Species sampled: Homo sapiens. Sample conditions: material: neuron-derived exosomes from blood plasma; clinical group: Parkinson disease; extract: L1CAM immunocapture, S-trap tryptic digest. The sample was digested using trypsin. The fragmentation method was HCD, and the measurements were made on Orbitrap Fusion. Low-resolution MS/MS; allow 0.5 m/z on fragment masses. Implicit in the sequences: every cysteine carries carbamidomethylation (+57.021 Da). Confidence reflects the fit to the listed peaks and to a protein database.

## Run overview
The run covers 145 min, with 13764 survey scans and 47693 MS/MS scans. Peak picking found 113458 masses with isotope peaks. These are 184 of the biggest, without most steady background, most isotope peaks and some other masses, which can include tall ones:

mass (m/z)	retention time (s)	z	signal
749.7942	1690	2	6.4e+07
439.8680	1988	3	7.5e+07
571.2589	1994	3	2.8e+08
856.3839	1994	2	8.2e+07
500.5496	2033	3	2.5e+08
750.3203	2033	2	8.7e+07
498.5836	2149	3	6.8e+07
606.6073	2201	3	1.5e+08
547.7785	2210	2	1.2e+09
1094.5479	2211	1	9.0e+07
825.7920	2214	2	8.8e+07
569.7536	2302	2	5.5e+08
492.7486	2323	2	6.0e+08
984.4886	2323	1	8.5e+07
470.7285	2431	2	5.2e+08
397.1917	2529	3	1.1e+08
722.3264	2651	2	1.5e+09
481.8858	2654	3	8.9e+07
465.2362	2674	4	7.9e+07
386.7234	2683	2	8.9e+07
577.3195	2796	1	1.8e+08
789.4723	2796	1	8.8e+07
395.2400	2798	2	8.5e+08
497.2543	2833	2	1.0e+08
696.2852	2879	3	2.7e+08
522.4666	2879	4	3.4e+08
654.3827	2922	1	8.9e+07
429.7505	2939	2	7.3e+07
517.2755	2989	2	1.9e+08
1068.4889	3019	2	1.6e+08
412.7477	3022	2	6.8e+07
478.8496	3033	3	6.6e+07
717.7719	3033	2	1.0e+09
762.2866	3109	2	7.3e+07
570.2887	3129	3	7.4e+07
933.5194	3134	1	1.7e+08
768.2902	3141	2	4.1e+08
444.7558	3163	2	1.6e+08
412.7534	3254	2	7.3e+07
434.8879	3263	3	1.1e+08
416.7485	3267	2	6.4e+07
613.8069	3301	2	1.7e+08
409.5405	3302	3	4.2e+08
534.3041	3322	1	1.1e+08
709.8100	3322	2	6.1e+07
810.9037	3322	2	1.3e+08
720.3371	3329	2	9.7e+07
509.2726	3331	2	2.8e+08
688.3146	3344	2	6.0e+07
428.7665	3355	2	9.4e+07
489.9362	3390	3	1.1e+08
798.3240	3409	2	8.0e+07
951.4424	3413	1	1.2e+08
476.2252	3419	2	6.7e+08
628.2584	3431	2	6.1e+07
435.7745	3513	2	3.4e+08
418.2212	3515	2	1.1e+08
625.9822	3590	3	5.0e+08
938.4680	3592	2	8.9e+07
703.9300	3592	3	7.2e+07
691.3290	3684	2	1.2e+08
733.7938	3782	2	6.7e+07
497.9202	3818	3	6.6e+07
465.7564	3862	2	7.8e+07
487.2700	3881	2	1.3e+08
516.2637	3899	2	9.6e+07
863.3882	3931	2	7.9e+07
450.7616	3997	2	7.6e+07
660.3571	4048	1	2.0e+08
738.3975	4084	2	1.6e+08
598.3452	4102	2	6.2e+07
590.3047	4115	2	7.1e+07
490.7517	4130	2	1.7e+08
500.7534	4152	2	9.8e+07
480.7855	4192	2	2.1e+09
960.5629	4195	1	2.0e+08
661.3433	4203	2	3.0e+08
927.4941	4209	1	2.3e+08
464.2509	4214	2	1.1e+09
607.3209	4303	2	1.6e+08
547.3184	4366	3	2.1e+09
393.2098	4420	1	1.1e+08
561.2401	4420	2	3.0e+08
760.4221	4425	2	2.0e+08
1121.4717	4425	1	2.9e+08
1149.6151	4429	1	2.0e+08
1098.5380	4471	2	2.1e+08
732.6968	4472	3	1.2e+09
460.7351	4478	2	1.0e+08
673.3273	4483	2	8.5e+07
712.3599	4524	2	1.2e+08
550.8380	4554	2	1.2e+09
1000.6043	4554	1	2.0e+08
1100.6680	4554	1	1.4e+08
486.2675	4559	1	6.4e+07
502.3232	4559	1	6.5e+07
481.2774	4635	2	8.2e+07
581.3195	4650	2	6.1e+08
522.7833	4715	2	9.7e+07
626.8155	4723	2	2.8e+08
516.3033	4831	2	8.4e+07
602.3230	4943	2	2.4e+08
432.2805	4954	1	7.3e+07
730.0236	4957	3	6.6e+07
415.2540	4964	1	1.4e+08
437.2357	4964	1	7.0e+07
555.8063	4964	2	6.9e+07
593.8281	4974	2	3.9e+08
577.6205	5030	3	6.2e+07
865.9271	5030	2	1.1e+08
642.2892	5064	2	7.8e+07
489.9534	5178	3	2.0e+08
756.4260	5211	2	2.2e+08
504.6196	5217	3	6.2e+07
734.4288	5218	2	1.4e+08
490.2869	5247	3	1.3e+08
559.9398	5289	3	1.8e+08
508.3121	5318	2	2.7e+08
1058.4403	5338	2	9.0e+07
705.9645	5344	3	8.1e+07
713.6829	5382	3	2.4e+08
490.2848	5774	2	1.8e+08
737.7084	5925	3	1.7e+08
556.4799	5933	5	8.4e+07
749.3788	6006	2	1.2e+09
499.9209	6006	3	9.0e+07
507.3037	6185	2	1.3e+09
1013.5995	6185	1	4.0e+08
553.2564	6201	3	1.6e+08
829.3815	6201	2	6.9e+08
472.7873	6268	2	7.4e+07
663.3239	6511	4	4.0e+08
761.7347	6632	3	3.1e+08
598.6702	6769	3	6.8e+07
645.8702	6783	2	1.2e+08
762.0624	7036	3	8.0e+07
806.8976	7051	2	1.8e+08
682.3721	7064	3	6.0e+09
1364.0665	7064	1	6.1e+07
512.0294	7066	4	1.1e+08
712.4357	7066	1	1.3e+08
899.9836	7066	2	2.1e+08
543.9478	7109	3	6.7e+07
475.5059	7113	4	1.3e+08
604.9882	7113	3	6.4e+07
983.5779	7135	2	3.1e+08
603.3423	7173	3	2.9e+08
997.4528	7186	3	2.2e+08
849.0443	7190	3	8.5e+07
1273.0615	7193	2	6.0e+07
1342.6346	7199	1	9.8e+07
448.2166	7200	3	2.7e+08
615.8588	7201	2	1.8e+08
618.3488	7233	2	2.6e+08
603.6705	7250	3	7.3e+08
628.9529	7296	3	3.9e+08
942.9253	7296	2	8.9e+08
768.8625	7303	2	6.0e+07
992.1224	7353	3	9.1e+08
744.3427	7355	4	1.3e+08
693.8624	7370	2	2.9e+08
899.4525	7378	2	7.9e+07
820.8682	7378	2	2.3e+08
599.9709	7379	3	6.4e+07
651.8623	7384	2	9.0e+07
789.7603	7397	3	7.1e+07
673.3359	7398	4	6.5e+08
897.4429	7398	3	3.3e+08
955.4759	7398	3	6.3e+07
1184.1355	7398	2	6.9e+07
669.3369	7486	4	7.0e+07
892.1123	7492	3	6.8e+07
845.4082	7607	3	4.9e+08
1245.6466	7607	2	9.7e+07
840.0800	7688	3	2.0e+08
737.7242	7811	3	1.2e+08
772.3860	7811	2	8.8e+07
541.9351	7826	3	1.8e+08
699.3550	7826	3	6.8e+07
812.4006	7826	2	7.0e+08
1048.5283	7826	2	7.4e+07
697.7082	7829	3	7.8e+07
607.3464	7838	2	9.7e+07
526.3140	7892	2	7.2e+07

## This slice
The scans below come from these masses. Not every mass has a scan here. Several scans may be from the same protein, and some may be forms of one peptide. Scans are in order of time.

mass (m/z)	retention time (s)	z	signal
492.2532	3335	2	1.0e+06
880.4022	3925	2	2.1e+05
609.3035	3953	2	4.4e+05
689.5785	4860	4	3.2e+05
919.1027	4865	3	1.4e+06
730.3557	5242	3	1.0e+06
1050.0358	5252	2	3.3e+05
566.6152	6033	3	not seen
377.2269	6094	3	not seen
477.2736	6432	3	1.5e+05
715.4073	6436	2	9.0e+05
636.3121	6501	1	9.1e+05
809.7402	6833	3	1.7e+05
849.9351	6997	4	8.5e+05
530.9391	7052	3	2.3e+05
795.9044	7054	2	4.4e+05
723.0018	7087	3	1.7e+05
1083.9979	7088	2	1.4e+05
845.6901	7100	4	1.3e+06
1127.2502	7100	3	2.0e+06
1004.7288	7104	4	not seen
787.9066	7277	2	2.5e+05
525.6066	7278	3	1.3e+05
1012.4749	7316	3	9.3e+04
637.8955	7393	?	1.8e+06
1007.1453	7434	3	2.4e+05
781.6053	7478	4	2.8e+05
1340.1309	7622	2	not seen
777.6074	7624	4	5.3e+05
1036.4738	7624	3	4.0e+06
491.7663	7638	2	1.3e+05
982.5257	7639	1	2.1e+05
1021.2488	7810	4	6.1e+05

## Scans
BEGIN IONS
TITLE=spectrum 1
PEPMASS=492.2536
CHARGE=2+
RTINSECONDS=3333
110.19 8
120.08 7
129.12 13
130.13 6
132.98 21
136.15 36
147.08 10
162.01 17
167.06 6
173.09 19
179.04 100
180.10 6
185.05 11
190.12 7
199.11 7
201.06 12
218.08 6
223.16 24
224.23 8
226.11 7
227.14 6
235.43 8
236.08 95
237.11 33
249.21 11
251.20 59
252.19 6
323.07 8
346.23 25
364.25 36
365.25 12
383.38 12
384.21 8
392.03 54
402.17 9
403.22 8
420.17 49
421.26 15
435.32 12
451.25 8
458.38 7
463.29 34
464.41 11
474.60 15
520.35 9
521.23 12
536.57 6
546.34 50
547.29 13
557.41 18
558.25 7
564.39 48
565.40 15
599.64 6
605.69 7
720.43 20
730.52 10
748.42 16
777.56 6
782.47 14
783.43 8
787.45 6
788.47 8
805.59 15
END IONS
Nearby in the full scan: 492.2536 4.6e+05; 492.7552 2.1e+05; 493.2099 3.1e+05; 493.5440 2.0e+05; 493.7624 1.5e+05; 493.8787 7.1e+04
Ions assigned: 179.04 y1+, 236.08 y2+, 323.07 y3+, 420.17 y4+, 521.23 y5+, 251.20 b2+, 364.25 b3+, 463.29 b4+, 564.39 b5+, 748.42 b7+, 805.59 b8+, 218.08 y2-H2O+, 402.17 y4-H2O+, 346.23 b3-H2O+, 546.34 b5-H2O+, 730.52 b7-H2O+, 787.45 b8-H2O+, 223.16 a2+, 435.32 a4+, 720.43 a7+, 777.56 a8+, 365.25 b3+ iso1, 421.26 y4+ iso1, 464.41 b4+ iso1, 547.29 b5-H2O+ iso1, 565.40 b5+ iso1
Proposed sequence: HLIVTPSGC (firm)
From: Complement C3 (C3, P01024)

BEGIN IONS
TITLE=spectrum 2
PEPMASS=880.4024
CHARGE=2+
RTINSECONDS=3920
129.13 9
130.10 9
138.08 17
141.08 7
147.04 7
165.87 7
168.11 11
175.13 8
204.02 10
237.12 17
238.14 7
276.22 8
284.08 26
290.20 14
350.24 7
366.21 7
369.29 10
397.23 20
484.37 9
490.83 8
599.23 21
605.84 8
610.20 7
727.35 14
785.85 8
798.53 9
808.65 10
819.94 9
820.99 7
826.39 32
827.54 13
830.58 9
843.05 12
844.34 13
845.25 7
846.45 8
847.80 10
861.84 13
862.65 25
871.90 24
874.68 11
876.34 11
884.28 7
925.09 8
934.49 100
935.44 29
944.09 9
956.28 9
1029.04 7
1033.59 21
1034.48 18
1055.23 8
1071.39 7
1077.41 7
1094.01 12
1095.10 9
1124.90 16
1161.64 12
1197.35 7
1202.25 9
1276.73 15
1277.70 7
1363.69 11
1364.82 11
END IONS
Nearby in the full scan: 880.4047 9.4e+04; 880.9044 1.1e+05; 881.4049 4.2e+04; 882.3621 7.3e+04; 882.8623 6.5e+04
Ions assigned: 175.13 y1+, 276.22 y2+, 934.49 y8+, 1033.59 y9+, 1161.64 y10+, 1276.73 y11+, 1363.69 y12+, 284.08 b3+, 397.23 b4+, 484.37 b5+, 599.23 b6+, 727.35 b7+, 826.39 b8+, 141.08 a2+, 369.29 a4+, 827.54 b8+ iso1, 935.44 y8+ iso1, 1277.70 y11+ iso1, 1364.82 y12+ iso1
Proposed sequence: PADLSDQVPDTESETR (firm)
From: Complement C3 (C3, P01024)

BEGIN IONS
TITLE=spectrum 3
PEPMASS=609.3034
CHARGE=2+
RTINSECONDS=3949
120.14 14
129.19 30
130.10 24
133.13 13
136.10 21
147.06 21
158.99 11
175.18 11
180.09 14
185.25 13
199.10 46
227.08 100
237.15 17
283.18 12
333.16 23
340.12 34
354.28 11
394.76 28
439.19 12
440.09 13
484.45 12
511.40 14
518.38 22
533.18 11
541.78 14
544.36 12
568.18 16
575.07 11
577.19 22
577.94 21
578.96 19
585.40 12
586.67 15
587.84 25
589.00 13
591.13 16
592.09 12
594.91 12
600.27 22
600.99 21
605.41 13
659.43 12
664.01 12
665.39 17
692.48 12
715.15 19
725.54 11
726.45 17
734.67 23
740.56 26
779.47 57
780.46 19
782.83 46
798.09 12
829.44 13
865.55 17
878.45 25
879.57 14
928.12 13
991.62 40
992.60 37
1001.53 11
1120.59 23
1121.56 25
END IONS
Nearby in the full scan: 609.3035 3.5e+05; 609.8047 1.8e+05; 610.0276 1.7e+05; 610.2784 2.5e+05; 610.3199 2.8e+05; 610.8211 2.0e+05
Ions assigned: 147.06 y1+, 333.16 y2+, 518.38 y4+, 665.39 y5+, 779.47 y6+, 878.45 y7+, 991.62 y8+, 1120.59 y9+, 227.08 b2+, 340.12 b3+, 439.19 b4+, 129.19 y1-H2O+, 199.10 a2+, 600.27 precursor-H2O++, 158.99 imm W, 780.46 y6+ iso1, 879.57 y7+ iso1
Proposed sequence: PELVNM[+15.9949]GQWK (firm)
From: Complement C3 (C3, P01024)

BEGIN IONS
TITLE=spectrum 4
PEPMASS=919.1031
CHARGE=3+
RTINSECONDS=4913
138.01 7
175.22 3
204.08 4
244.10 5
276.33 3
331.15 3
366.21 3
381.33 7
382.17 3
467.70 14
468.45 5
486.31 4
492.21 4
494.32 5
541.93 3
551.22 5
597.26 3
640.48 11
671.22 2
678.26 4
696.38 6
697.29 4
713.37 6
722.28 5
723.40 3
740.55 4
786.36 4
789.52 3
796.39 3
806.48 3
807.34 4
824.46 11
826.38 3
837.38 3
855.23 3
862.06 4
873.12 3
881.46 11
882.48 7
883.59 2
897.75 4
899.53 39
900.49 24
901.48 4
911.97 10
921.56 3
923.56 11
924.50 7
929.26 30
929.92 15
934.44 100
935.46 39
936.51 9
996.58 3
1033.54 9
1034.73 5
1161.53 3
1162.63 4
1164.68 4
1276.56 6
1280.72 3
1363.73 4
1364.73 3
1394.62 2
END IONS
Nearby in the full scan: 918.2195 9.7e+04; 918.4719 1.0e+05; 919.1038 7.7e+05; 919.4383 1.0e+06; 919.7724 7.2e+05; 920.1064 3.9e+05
Relative to scan 2, the neutral mass is about 995.50 Da heavier. Shared peaks include that scan's y1+, y2+, y8+, y9+, y10+, y11+ and y12+.
Ions assigned: 175.22 y1+, 276.33 y2+, 492.21 y4+, 722.28 y6+, 837.38 y7+, 934.44 y8+, 467.70 y8++, 1033.54 y9+, 1161.53 y10+, 1276.56 y11+, 1363.73 y12+, 796.39 y14++, 929.26 y17++, 824.46 y22+++, 671.22 b6+, 786.36 b7+, 899.53 b8+, 996.58 b9+, 1164.68 b11+, 640.48 b12++, 740.55 b14++, 862.06 b16++, 881.46 b8-H2O+, 900.49 b8+ iso1, 935.46 y8+ iso1, 1034.73 y9+ iso1, 1364.73 y12+ iso1
Proposed sequence: EGVQKEDIPPADLSDQVPDTESETR (firm)
From: Complement C3 (C3, P01024)

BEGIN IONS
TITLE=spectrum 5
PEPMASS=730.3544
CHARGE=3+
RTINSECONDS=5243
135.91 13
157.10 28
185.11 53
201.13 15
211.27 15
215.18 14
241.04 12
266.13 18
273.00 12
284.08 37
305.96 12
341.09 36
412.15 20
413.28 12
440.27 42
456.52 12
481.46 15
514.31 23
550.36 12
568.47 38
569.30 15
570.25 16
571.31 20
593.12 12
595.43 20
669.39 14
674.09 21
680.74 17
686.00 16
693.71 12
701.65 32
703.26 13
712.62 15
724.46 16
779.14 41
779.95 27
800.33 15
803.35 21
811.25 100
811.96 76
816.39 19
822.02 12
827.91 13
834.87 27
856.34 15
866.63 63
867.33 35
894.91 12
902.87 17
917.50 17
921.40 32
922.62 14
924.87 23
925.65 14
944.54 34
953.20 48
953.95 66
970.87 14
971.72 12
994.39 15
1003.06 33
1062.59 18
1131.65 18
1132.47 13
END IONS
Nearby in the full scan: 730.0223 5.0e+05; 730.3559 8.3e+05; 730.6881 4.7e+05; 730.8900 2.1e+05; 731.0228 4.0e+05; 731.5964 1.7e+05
Ions assigned: 669.39 y6+, 816.39 y7+, 917.50 y8+, 811.25 y14++, 924.87 y16++, 953.20 y17++, 1003.06 y18++, 701.65 y19+++, 185.11 b2+, 284.08 b3+, 341.09 b4+, 440.27 b5+, 266.13 b3-H2O+, 550.36 b6-H2O+, 157.10 a2+, 568.47 b11++ or b6+, 724.46 precursor-H2O+++
Proposed sequence: SPVGVQPILN[+0.9840]EHTFCAGM[+15.9949]SK (tentative); SPVGVQPILNEHTFCAGM[+15.9949]SK picked at isotope +1 (speculative); SPVGVQ[+0.9840]PILNEHTFCAGM[+15.9949]SK (speculative)
From: Haptoglobin (HP, P00738), if the peptide is right

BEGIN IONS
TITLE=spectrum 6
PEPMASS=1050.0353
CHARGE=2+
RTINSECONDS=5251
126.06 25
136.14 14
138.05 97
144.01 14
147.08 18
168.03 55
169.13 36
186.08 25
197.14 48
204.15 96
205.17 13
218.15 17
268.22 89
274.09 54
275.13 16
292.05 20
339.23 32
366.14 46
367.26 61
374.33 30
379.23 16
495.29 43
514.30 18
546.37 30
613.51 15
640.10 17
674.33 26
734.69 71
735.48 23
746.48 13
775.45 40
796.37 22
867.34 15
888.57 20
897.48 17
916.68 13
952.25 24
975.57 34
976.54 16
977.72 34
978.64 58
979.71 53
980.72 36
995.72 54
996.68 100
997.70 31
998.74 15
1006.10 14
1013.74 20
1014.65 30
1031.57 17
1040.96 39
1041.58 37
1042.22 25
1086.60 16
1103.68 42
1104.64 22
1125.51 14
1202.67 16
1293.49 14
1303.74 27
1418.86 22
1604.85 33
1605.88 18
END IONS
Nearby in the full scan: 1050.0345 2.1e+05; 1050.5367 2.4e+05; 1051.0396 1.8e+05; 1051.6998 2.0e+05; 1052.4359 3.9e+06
Ions assigned: 147.08 y1+, 218.15 y2+, 374.33 y4+, 546.37 y6+, 674.33 y7+, 775.45 y8+, 888.57 y9+, 975.57 y10+, 1103.68 y11+, 1202.67 y12+, 1303.74 y13+, 1418.86 y14+, 1604.85 y16+, 916.68 y18++, 952.25 y19++, 197.14 b2+, 268.22 b3+, 367.26 b4+, 495.29 b5+, 796.37 b8+, 897.48 b9+, 996.68 b10+, 1086.60 y11-NH3+, 1040.96 precursor-H2O++, 976.54 y10+ iso1, 997.70 b10+ iso1, 1104.64 y11+ iso1, 1605.88 y16+ iso1
Proposed sequence: PVAVQGEDTVQSLTQGDGVAK (firm)
From: Complement C3 (C3, P01024)

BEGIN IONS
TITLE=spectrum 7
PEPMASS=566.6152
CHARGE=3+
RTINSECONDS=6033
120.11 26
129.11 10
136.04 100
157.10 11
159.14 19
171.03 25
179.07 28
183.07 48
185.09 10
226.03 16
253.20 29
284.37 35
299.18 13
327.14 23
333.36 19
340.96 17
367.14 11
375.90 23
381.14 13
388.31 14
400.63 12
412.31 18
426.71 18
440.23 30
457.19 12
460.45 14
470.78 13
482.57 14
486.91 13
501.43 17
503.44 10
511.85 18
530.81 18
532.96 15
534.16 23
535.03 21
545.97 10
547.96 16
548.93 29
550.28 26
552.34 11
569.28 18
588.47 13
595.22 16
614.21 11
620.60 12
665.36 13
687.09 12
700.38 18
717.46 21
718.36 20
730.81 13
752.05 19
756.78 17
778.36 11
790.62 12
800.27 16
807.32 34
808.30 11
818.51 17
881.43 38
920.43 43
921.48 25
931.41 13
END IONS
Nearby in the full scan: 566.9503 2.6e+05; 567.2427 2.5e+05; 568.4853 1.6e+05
Ions assigned: 179.07 y1+, 807.32 y6+, 920.43 y7+, 185.09 b2+, 284.37 b3+, 440.23 b5+, 665.36 b7+, 333.36 b7++, 503.44 b10++, 687.09 b13++, 550.28 b6-H2O+, 157.10 a2+, 412.31 a5+, 120.11 imm F, 808.30 y6+ iso1, 921.48 y7+ iso1
Proposed sequence: SPVGVQPILNEHTFC (firm)
From: Haptoglobin (HP, P00738) (or a close relative)

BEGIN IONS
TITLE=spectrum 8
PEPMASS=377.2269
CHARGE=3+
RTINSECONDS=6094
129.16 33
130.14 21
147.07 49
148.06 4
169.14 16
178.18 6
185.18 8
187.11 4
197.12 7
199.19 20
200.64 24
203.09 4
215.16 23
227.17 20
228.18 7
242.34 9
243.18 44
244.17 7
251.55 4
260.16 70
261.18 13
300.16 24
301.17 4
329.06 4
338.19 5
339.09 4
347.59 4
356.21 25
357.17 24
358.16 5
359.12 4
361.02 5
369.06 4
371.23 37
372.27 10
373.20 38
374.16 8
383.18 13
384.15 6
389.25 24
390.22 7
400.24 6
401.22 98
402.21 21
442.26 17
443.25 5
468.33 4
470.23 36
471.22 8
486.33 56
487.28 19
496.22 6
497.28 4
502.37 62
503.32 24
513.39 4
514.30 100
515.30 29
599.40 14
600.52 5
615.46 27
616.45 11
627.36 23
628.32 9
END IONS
Ions assigned: 147.07 y1+, 389.25 b3+, 502.37 b4+, 599.40 b5+, 129.16 y1-H2O+, 243.18 b2-H2O+, 300.16 b5++ or y3-NH3+, 390.22 b3+ iso1, 503.32 b4+ iso1, 600.52 b5+ iso1
Proposed sequence: MQ[+0.9840]KIPITLGK (fair); GEAQKLLELK picked at isotope +1 (speculative)
From: Hepatic triacylglycerol lipase (LIPC, P11150), if the peptide is right

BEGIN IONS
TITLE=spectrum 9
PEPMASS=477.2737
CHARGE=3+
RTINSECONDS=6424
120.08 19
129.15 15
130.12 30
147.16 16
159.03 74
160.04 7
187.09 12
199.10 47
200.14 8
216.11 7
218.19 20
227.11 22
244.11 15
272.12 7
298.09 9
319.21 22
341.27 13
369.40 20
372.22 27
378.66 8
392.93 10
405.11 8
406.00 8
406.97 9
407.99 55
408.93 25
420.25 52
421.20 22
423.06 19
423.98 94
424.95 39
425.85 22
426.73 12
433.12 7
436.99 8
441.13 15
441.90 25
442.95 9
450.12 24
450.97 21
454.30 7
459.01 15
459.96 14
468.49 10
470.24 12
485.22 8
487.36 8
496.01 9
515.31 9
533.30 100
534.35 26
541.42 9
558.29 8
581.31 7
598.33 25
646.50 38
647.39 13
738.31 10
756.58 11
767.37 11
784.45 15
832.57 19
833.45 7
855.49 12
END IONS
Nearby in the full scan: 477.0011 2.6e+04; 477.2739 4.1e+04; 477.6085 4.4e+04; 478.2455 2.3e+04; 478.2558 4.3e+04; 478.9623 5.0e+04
Ions assigned: 147.16 y1+, 218.19 y2+, 319.21 y3+, 420.25 y4+, 533.30 y5+, 646.50 y6+, 832.57 y7+, 227.11 b2+, 341.27 b3+, 470.24 b4+, 598.33 b5+, 784.45 b6+, 392.93 b6++, 129.15 y1-H2O+, 130.12 y1-NH3+, 515.31 y5-H2O+, 581.31 b5-NH3+, 199.10 a2+, 159.03 imm W, 534.35 y5+ iso1, 647.39 y6+ iso1, 833.45 y7+ iso1
Proposed sequence: LINEQWLLTTAK (firm)
From: Haptoglobin (HP, P00738) (or a close relative)

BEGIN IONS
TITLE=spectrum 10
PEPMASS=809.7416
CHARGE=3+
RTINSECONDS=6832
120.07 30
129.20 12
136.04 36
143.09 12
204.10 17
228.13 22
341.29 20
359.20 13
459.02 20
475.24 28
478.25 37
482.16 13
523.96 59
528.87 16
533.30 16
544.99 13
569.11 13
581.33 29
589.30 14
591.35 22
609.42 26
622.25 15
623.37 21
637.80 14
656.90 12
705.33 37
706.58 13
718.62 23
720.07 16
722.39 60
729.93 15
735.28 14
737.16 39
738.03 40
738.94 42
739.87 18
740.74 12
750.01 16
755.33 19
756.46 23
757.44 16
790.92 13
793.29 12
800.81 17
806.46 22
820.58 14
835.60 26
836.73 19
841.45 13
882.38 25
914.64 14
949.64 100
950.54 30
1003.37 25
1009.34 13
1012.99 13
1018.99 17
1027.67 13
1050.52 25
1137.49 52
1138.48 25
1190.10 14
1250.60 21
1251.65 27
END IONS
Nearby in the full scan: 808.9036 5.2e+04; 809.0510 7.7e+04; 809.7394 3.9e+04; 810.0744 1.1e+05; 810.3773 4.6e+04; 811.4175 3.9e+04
Ions assigned: 204.10 y2+, 478.25 y4+, 591.35 y5+, 705.33 y6+, 806.46 y7+, 1050.52 y9+, 1137.49 y10+, 1250.60 y11+, 609.42 b6+, 722.39 b7+, 835.60 b8+, 949.64 b9+, 523.96 b10++, 589.30 b11++, 129.20 y1-H2O+, 738.03 b14-H2O++, 950.54 b9+ iso1, 1138.48 y10+ iso1
Proposed sequence: VPNQGIIINPMLSDETNICNGK (firm)
From: Proteoglycan 4 (PRG4, Q92954)

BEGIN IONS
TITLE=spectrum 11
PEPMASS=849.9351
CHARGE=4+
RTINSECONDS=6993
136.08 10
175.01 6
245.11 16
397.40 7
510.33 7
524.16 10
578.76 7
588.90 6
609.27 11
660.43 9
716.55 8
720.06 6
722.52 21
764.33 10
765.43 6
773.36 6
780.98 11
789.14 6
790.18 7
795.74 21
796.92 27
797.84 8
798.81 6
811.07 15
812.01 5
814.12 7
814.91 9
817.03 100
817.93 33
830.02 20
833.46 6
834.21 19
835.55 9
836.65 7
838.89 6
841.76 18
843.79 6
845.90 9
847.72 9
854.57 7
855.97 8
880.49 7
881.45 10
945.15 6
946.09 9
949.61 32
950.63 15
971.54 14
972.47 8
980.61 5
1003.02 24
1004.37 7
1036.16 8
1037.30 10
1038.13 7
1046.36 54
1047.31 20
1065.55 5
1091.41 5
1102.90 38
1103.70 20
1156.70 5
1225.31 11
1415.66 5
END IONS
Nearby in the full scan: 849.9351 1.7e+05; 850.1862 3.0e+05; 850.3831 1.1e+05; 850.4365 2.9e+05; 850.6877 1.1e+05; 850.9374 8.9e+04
Compared with scan 10, this peptide measures about 969.51 Da heavier. Shared peaks include that scan's b6+, b7+, b8+ and b9+.
Ions assigned: 175.01 y1+, 660.43 y6+, 971.54 y9+, 1156.70 y11+, 578.76 y11++, 716.55 y13++, 830.02 y15++, 880.49 y16++, 945.15 y17++, 1102.90 y20++, 817.03 y22+++, 609.27 b6+, 722.52 b7+, 835.55 b8+, 949.61 b9+, 1046.36 y19++ or b10+, 950.63 b9+ iso1, 972.47 y9+ iso1
Proposed sequence: VPNQGIIINPM[+15.9949]LSDETNICN[+0.9840]GKPVDGLTTLR (fair); VPNQGIIINP[+15.9949]MLSDETNICN[+0.9840]GKPVDGLTTLR (speculative)
From: Proteoglycan 4 (PRG4, Q92954)

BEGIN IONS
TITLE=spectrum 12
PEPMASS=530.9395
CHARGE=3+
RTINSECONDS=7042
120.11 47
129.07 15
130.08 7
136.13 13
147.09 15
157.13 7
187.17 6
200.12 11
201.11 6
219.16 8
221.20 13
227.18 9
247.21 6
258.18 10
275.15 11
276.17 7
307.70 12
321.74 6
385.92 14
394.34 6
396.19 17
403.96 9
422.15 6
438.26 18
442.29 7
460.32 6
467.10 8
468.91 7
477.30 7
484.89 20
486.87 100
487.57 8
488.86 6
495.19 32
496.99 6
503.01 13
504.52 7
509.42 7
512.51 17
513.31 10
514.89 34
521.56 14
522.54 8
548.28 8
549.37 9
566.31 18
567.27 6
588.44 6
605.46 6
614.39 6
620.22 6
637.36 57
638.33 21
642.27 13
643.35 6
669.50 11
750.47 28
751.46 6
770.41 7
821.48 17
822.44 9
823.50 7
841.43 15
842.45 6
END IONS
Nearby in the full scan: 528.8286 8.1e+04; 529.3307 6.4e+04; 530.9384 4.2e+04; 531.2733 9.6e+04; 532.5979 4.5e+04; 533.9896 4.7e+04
Ions assigned: 147.09 y1+, 275.15 y2+, 438.26 y3+, 566.31 y4+, 637.36 y5+, 750.47 y6+, 821.48 y7+, 396.19 b3+, 495.19 b4+, 642.27 b5+, 770.41 b6+, 385.92 b6++, 841.43 b7+, 258.18 y2-NH3+, 548.28 y4-H2O+, 477.30 b4-H2O+, 221.20 a2+, 120.11 imm F, 136.13 imm Y, 567.27 y4+ iso1, 638.33 y5+ iso1, 643.35 b5+ iso1, 751.46 y6+ iso1, 822.44 y7+ iso1, 842.45 b7+ iso1
Proposed sequence: TFM[+15.9949]VFQALAQYQK (firm)
From: Complement C3 (C3, P01024)

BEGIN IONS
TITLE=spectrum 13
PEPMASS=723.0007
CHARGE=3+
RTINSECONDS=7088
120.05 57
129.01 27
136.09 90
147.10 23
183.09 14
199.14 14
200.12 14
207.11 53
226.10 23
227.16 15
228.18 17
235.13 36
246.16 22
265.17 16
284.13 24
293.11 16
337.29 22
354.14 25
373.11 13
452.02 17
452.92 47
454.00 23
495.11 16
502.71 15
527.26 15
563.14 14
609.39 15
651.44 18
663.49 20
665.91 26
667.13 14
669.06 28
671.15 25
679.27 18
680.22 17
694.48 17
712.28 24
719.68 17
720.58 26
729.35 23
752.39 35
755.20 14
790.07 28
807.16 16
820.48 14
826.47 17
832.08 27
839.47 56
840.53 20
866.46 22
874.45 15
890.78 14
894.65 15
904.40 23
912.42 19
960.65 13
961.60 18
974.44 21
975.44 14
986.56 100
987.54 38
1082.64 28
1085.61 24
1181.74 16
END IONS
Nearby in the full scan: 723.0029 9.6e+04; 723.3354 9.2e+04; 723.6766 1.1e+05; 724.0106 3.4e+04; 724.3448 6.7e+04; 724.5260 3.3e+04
Ions assigned: 147.10 y1+, 246.16 y2+, 651.44 y5+, 752.39 y6+, 839.47 y7+, 986.56 y8+, 1085.61 y9+, 235.13 b2+, 527.26 b4+, 729.35 b6+, 826.47 b7+, 1082.64 b9+, 961.60 b16++, 228.18 y2-H2O+, 712.28 b6-NH3+, 207.11 a2+, 120.05 imm F, 136.09 imm Y, 840.53 y7+ iso1, 987.54 y8+ iso1
Proposed sequence: AYYEN[+0.9840]SPQQVFSTEFEVK (good)
From: Complement C3 (C3, P01024)

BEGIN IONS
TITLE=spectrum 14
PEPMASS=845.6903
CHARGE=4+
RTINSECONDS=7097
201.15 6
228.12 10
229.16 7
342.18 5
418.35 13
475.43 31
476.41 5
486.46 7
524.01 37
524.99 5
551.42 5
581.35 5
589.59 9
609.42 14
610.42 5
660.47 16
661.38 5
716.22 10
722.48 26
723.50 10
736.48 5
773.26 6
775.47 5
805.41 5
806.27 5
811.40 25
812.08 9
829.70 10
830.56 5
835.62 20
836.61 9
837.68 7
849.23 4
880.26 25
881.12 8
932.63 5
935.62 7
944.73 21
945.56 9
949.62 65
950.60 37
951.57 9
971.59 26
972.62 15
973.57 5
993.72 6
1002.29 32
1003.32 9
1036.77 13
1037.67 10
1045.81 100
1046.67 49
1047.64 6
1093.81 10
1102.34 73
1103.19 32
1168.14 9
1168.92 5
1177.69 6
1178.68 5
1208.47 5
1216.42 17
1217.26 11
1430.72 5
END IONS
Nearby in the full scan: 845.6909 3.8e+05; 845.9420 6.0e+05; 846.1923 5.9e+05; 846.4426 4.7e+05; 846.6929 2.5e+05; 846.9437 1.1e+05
Compared with scan 10, this peptide measures about 952.53 Da heavier. Shared peaks include scan 10's b6+, b7+, b8+, b9+, b10++ and b11++. Shifted by that mass: that scan's y4+ to 1430.72 (y13+ here).
Ions assigned: 660.47 y6+, 775.47 y7+, 971.59 y9+, 486.46 y9++, 1430.72 y13+, 716.22 y13++, 829.70 y15++, 880.26 y16++, 944.73 y17++, 1002.29 y18++, 1045.81 y19++, 1102.34 y20++, 1216.42 y22++, 849.23 y23+++, 609.42 b6+, 722.48 b7+, 835.62 b8+, 418.35 b8++, 949.62 b9+, 475.43 b9++, 524.01 b10++, 1177.69 b11+, 589.59 b11++, 935.62 y17-H2O++, 1036.77 y19-H2O++, 932.63 b9-NH3+, 811.40 b15++ or y22+++, 610.42 b6+ iso1, 661.38 y6+ iso1, 723.50 b7+ iso1, 836.61 b8+ iso1, 950.60 b9+ iso1, 972.62 y9+ iso1, 1178.68 b11+ iso1
Proposed sequence: VPNQGIIINPMLSDETNICNGKPVDGLTTLR (firm)
From: Proteoglycan 4 (PRG4, Q92954)

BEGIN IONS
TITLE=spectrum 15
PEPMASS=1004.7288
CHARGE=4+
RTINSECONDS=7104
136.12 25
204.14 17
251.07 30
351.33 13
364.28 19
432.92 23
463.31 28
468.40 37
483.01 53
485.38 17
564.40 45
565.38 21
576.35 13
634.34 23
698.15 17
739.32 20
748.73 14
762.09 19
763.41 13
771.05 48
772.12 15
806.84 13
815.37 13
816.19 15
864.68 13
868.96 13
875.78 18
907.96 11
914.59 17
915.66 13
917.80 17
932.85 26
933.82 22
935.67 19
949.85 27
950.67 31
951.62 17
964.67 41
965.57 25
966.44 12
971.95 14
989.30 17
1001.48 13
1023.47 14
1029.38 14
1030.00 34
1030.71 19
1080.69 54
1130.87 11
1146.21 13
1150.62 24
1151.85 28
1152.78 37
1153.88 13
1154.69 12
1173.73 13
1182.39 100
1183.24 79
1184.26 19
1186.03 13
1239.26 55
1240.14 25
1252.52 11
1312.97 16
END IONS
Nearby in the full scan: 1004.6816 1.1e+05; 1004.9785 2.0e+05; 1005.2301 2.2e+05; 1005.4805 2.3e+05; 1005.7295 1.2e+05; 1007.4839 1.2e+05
Against scan 1, the neutral mass is about 3032.39 Da heavier. Shared peaks include scan 1's b2+, b3+, b4+ and b5+.
Ions assigned: 1030.00 y17++, 1182.39 y20++, 251.07 b2+, 364.28 b3+, 463.31 b4+, 564.40 b5+, 576.35 b11++, 771.05 b14++, 1023.47 b28+++, 1151.85 y30+++ or b11+, 136.12 imm Y, 565.38 b5+ iso1
Proposed sequence: HLIVTPSGCGEQNM[+15.9949]IGM[+15.9949]TPTVIAVHYLDETEQWEK (good)
From: Complement C3 (C3, P01024)

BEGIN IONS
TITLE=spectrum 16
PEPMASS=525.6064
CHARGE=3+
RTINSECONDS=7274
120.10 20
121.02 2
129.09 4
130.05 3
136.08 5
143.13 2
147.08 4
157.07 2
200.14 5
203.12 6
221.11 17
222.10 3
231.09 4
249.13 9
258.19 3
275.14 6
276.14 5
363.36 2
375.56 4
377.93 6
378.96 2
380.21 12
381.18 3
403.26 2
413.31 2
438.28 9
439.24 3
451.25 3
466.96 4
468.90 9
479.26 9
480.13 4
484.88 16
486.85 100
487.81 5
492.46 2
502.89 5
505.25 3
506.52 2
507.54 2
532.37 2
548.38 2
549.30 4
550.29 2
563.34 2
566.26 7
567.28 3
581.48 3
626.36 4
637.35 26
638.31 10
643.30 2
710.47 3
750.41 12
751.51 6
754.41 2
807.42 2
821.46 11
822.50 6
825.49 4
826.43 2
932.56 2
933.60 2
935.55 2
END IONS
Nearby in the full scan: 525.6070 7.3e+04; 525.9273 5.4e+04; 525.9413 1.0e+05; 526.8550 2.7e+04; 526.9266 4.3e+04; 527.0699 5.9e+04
Against scan 12, this peptide measures about 16.00 Da lighter. Recurring here: scan 12's y1+, y2+, y3+, y4+, y5+, y6+ and y7+. Shifted by that mass: that scan's b3+ to 380.21, b4+ to 479.26, b5+ to 626.36, b6+ to 754.41, b7+ to 825.49.
Ions assigned: 147.08 y1+, 275.14 y2+, 438.28 y3+, 566.26 y4+, 637.35 y5+, 750.41 y6+, 821.46 y7+, 249.13 b2+, 380.21 b3+, 479.26 b4+, 626.36 b5+, 754.41 b6+, 825.49 b7+, 413.31 b7++, 505.25 b9++, 258.19 y2-NH3+, 231.09 b2-H2O+, 221.11 a2+, 451.25 a4+, 120.10 imm F, 136.08 imm Y, 381.18 b3+ iso1, 439.24 y3+ iso1, 567.28 y4+ iso1, 638.31 y5+ iso1, 751.51 y6+ iso1, 822.50 y7+ iso1, 826.43 b7+ iso1
Proposed sequence: TFMVFQALAQYQK (firm)
From: Complement C3 (C3, P01024)

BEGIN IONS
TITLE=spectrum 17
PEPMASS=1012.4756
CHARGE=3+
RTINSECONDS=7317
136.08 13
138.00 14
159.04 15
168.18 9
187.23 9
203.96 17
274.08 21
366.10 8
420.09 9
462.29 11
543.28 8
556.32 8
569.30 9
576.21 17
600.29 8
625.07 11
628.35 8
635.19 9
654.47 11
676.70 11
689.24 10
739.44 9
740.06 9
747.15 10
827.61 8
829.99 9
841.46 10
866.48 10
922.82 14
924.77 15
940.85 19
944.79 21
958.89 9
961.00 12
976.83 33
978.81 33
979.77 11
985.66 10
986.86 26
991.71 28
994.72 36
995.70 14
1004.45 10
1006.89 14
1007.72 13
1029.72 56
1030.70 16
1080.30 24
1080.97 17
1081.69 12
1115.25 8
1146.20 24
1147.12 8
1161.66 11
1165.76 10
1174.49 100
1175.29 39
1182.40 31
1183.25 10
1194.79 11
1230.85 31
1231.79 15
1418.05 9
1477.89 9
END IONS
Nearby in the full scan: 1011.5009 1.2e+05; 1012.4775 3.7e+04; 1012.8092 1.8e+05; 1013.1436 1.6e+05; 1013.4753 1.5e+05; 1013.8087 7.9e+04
Ions assigned: 462.29 y3+, 1477.89 y11+, 739.44 y11++, 654.47 y16+++, 1029.72 y17++, 1080.30 y18++, 1174.49 y20++, 1230.85 y21++, 187.23 b2+, 576.21 b5+, 689.24 b6+, 986.86 b18++, 136.08 imm Y
Proposed sequence: GEQNM[+15.9949]IGMTPTVIAVHYLDETEQWEK (tentative)
From: Complement C3 (C3, P01024), if the peptide is right

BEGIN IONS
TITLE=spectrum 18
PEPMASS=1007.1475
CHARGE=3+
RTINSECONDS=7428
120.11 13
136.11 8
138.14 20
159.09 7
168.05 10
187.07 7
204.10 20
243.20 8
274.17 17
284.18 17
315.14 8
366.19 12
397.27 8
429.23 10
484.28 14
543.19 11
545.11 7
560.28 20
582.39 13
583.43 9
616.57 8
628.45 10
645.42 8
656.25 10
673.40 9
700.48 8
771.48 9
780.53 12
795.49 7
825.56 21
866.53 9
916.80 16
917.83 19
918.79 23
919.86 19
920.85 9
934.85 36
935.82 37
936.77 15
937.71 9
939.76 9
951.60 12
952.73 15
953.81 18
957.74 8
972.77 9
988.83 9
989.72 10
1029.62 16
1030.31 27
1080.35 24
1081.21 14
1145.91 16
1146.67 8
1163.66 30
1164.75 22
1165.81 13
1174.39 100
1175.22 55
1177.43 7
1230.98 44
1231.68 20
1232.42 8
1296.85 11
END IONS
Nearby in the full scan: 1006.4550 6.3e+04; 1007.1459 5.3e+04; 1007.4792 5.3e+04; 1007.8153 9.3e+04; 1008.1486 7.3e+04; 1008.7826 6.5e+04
Ions assigned: 1177.43 y9+, 1029.62 y17++, 1080.35 y18++, 1145.91 y19++, 1174.39 y20++, 1230.98 y21++, 187.07 b2+, 315.14 b3+, 429.23 b4+, 560.28 b5+, 673.40 b6+, 543.19 b5-NH3+, 656.25 b6-NH3+, 645.42 a6+, 136.11 imm Y
Proposed sequence: GEQNMIGMTPTVIAVHYLDETEQWEK (good)
From: Complement C3 (C3, P01024)

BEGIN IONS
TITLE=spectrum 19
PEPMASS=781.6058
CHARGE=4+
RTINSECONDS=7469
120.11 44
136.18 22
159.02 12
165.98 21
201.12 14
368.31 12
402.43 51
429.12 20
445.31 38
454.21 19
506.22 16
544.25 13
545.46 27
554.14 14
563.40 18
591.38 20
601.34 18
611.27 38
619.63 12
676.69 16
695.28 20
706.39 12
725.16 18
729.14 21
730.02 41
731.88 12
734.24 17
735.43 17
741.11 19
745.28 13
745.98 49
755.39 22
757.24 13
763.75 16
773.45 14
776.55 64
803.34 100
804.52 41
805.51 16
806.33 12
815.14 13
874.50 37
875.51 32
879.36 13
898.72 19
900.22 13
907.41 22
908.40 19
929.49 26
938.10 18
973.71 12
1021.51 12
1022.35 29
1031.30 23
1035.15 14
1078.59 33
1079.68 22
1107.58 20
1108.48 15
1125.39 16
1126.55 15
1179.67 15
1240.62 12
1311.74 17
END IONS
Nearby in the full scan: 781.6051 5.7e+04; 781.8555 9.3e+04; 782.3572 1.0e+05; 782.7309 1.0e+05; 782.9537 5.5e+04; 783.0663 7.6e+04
Ions assigned: 591.38 y5+, 706.39 y6+, 803.34 y7+, 402.43 y7++, 874.50 y8+, 1021.51 y9+, 1078.59 y10+, 1179.67 y11+, 735.43 b6+, 368.31 b6++, 907.41 b8+, 454.21 b8++, 563.40 b10++, 1107.58 b10-H2O+, 1125.39 b10+ or b20++, 120.11 imm F, 136.18 imm Y, 804.52 y7+ iso1, 1079.68 y10+ iso1
Proposed sequence: YRGDQDATMSILDISMM[+15.9949]TGFAPDTDDLK (tentative); YRGDQDATMSILDISM[+15.9949]MTGFAPDTDDLK (tentative)
From: Complement C3 (C3, P01024)

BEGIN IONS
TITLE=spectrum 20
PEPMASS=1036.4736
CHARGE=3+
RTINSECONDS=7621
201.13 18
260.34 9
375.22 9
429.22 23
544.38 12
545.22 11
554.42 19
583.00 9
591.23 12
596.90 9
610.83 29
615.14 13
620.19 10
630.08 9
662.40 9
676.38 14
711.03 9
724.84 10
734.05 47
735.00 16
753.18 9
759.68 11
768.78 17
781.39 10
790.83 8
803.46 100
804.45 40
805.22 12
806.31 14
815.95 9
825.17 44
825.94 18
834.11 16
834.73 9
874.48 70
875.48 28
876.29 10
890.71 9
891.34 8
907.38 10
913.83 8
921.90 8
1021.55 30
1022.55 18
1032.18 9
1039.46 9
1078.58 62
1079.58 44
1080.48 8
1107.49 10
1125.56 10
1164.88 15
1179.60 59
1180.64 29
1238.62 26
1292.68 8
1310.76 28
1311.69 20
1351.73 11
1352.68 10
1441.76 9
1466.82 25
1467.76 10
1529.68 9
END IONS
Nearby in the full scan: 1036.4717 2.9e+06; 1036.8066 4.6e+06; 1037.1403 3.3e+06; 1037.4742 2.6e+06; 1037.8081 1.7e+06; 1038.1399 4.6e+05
Ions assigned: 260.34 y2+, 375.22 y3+, 591.23 y5+, 803.46 y7+, 874.48 y8+, 1021.55 y9+, 1078.58 y10+, 1179.60 y11+, 1310.76 y12+, 1441.76 y13+, 806.31 b7+, 907.38 b8+, 1125.56 b10+, 1238.62 b11+, 1351.73 b12+, 676.38 b12++, 1466.82 b13+, 734.05 b13++, 834.11 b15++, 1292.68 y12-H2O+, 1107.49 b10-H2O+, 781.39 b14-H2O++, 825.17 b15-H2O++, 890.71 b16-H2O++, 620.19 b5+ or b11++, 804.45 y7+ iso1, 875.48 y8+ iso1, 1022.55 y9+ iso1, 1079.58 y10+ iso1, 1180.64 y11+ iso1, 1311.69 y12+ iso1, 1352.68 b12+ iso1, 1467.76 b13+ iso1
Proposed sequence: YRGDQDATMSILDISMMTGFAPDTDDLK (firm)
From: Complement C3 (C3, P01024)

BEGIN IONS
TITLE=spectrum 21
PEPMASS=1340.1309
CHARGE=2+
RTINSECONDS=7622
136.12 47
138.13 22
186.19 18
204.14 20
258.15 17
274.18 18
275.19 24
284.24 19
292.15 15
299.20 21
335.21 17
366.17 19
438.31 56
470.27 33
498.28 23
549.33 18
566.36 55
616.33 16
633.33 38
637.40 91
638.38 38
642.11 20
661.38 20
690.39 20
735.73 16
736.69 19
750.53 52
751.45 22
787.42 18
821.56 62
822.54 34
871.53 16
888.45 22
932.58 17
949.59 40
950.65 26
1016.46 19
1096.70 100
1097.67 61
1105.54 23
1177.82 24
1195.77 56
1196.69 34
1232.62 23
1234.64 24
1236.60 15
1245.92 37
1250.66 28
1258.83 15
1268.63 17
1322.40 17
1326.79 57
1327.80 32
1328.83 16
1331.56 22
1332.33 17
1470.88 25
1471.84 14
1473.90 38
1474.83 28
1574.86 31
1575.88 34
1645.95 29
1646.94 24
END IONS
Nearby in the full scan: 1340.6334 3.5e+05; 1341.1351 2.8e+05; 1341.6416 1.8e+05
Compared with scan 16, this peptide measures about 1104.45 Da heavier. Recurring here: that scan's y2+, y3+, y4+, y5+, y6+ and y7+.
Ions assigned: 275.19 y2+, 438.31 y3+, 566.36 y4+, 637.40 y5+, 750.53 y6+, 821.56 y7+, 949.59 y8+, 1096.70 y9+, 1195.77 y10+, 1326.79 y11+, 1473.90 y12+, 1574.86 y13+, 1645.95 y14+, 1258.83 y23++, 498.28 b5+, 661.38 b6+, 1105.54 b11+, 258.15 y2-NH3+, 549.33 y4-NH3+, 932.58 y8-NH3+, 366.17 b3-H2O+, 787.42 b8-H2O+, 888.45 b9-H2O+, 1016.46 b10-H2O+, 299.20 a2+, 470.27 a5+, 633.33 a6+, 690.39 a7+, 638.38 y5+ iso1, 751.45 y6+ iso1, 822.54 y7+ iso1, 950.65 y8+ iso1, 1097.67 y9+ iso1, 1196.69 y10+ iso1, 1327.80 y11+ iso1, 1474.83 y12+ iso1, 1575.88 y13+ iso1, 1646.94 y14+ iso1
Proposed sequence: YYGGGYGSTQATFMVFQALAQYQK (firm)
From: Complement C3 (C3, P01024)

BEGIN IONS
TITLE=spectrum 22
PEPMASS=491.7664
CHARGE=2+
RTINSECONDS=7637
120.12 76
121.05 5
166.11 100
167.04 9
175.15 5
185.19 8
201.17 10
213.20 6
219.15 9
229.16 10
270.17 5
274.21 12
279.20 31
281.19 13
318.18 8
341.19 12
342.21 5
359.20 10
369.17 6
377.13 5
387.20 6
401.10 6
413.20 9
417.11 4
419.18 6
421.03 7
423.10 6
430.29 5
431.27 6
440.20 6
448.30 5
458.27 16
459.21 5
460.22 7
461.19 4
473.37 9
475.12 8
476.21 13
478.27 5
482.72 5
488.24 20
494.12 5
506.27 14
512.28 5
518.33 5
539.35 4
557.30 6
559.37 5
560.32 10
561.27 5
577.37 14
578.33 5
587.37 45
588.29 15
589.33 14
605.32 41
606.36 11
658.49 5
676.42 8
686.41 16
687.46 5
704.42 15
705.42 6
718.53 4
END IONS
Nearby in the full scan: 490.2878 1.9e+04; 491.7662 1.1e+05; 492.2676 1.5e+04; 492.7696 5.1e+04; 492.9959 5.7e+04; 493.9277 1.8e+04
Ions assigned: 166.11 y1+, 279.20 y2+, 229.16 b2+, 387.20 b4+, 458.27 b5+, 605.32 b6+, 704.42 b7+, 369.17 b4-H2O+, 440.20 b5-H2O+, 587.37 b6-H2O+, 686.41 b7-H2O+, 201.17 a2+, 359.20 a4+, 430.29 a5+, 577.37 a6+, 676.42 a7+, 120.12 imm F, 459.21 b5+ iso1, 588.29 b6-H2O+ iso1, 606.36 b6+ iso1, 687.46 b7-H2O+ iso1, 705.42 b7+ iso1
Proposed sequence: VEGTAFVIF (firm)
From: Complement C3 (C3, P01024)

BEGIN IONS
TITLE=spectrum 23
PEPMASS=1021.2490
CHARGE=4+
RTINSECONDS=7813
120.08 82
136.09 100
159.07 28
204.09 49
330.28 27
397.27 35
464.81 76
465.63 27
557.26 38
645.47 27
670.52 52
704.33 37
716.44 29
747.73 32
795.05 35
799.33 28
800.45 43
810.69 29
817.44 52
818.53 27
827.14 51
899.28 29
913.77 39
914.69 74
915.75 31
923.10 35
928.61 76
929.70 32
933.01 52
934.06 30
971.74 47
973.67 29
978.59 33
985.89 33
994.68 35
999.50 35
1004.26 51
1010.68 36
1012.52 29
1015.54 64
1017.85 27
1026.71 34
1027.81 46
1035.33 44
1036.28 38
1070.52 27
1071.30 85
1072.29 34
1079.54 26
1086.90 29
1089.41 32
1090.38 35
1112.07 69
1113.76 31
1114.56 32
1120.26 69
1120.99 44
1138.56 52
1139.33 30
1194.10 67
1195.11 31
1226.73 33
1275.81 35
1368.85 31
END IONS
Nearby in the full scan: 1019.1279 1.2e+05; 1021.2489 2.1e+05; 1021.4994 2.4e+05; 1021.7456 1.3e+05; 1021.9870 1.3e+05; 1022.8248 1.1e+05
Ions assigned: 397.27 y3+, 1026.71 y8+, 1113.76 y9+, 1226.73 y10+, 1035.33 y17++, 1070.52 y18++, 1120.26 y19++, 999.50 y25+++, 330.28 b3+, 557.26 b5+, 670.52 b6+, 817.44 b7+, 914.69 b8+, 1086.90 b10+, 971.74 b17++, 1071.30 b19++, 799.33 b7-H2O+, 120.08 imm F, 136.09 imm Y, 159.07 imm W, 818.53 b7+ iso1, 915.75 b8+ iso1
Proposed sequence: IDTINLFPATLFDAYM[+15.9949]VAQNPGEWMLSCQNLNHLK picked at isotope +1 (fair); IDTINLFPATLFDAYM[+15.9949]VAQN[+0.9840]PGEWMLSCQNLNHLK (speculative)
From: Ceruloplasmin (CP, P00450)

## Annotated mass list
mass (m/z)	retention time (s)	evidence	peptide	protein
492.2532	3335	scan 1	HLIVTPSGC	C3
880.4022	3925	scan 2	PADLSDQVPDTESETR	C3
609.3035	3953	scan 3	PELVNM[+15.9949]GQWK	C3
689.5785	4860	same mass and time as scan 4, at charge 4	EGVQKEDIPPADLSDQVPDTESETR	C3
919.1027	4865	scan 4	EGVQKEDIPPADLSDQVPDTESETR	C3
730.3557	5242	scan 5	SPVGVQPILN[+0.9840]EHTFCAGM[+15.9949]SK (uncertain)	HP, if the peptide is right
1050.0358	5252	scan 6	PVAVQGEDTVQSLTQGDGVAK	C3
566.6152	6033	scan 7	SPVGVQPILNEHTFC	HP (or a close relative)
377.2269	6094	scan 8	MQ[+0.9840]KIPITLGK (uncertain)	LIPC, if the peptide is right
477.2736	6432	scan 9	LINEQWLLTTAK	HP (or a close relative)
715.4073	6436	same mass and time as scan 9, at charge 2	LINEQWLLTTAK	HP (or a close relative)
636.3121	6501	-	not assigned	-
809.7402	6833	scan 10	VPNQGIIINPMLSDETNICNGK	PRG4
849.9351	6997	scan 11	VPNQGIIINPM[+15.9949]LSDETNICN[+0.9840]GKPVDGLTTLR (site uncertain)	PRG4
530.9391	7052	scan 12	TFM[+15.9949]VFQALAQYQK	C3
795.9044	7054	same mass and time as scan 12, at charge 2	TFM[+15.9949]VFQALAQYQK	C3
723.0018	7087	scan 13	AYYEN[+0.9840]SPQQVFSTEFEVK	C3
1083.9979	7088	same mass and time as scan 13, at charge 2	AYYEN[+0.9840]SPQQVFSTEFEVK	C3
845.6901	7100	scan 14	VPNQGIIINPMLSDETNICNGKPVDGLTTLR	PRG4
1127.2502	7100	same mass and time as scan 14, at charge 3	VPNQGIIINPMLSDETNICNGKPVDGLTTLR	PRG4
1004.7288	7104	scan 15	HLIVTPSGCGEQNM[+15.9949]IGM[+15.9949]TPTVIAVHYLDETEQWEK	C3
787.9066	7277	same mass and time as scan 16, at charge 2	TFMVFQALAQYQK	C3
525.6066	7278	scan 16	TFMVFQALAQYQK	C3
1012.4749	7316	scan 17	GEQNM[+15.9949]IGMTPTVIAVHYLDETEQWEK (only a guess)	C3, if the peptide is right
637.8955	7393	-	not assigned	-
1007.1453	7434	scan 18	GEQNMIGMTPTVIAVHYLDETEQWEK	C3
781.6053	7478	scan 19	YRGDQDATMSILDISMM[+15.9949]TGFAPDTDDLK (site uncertain)	C3
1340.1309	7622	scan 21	YYGGGYGSTQATFMVFQALAQYQK	C3
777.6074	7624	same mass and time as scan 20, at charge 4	YRGDQDATMSILDISMMTGFAPDTDDLK	C3
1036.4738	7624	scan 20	YRGDQDATMSILDISMMTGFAPDTDDLK	C3
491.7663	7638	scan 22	VEGTAFVIF	C3
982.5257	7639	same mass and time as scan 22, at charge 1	VEGTAFVIF	C3
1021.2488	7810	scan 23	IDTINLFPATLFDAYM[+15.9949]VAQNPGEWMLSCQNLNHLK picked at isotope +1 (uncertain)	CP

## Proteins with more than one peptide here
- Scans 1, 2, 3, 4, 6, 12, 13, 15, 16, 18, 19, 20, 21 and 22: 12 peptides of Complement C3 (C3, P01024). These scans cover residues 196-205, 208-225, 265-273, 388-408, 955-979, 1002-1036, 1261-1284 and 1392-1419 of its 1663 residues. Scan 17 may belong here too.
- Scans 7 and 9: 2 peptides of Haptoglobin (HP, P00738). These scans cover residues 191-202 and 326-340 of its 406 residues. Each could also come from a close relative. Scan 5 may belong here too.
- Scans 10, 11 and 14: 2 peptides of Proteoglycan 4 (PRG4, Q92954). These scans cover residues 1128-1158 of its 1404 residues.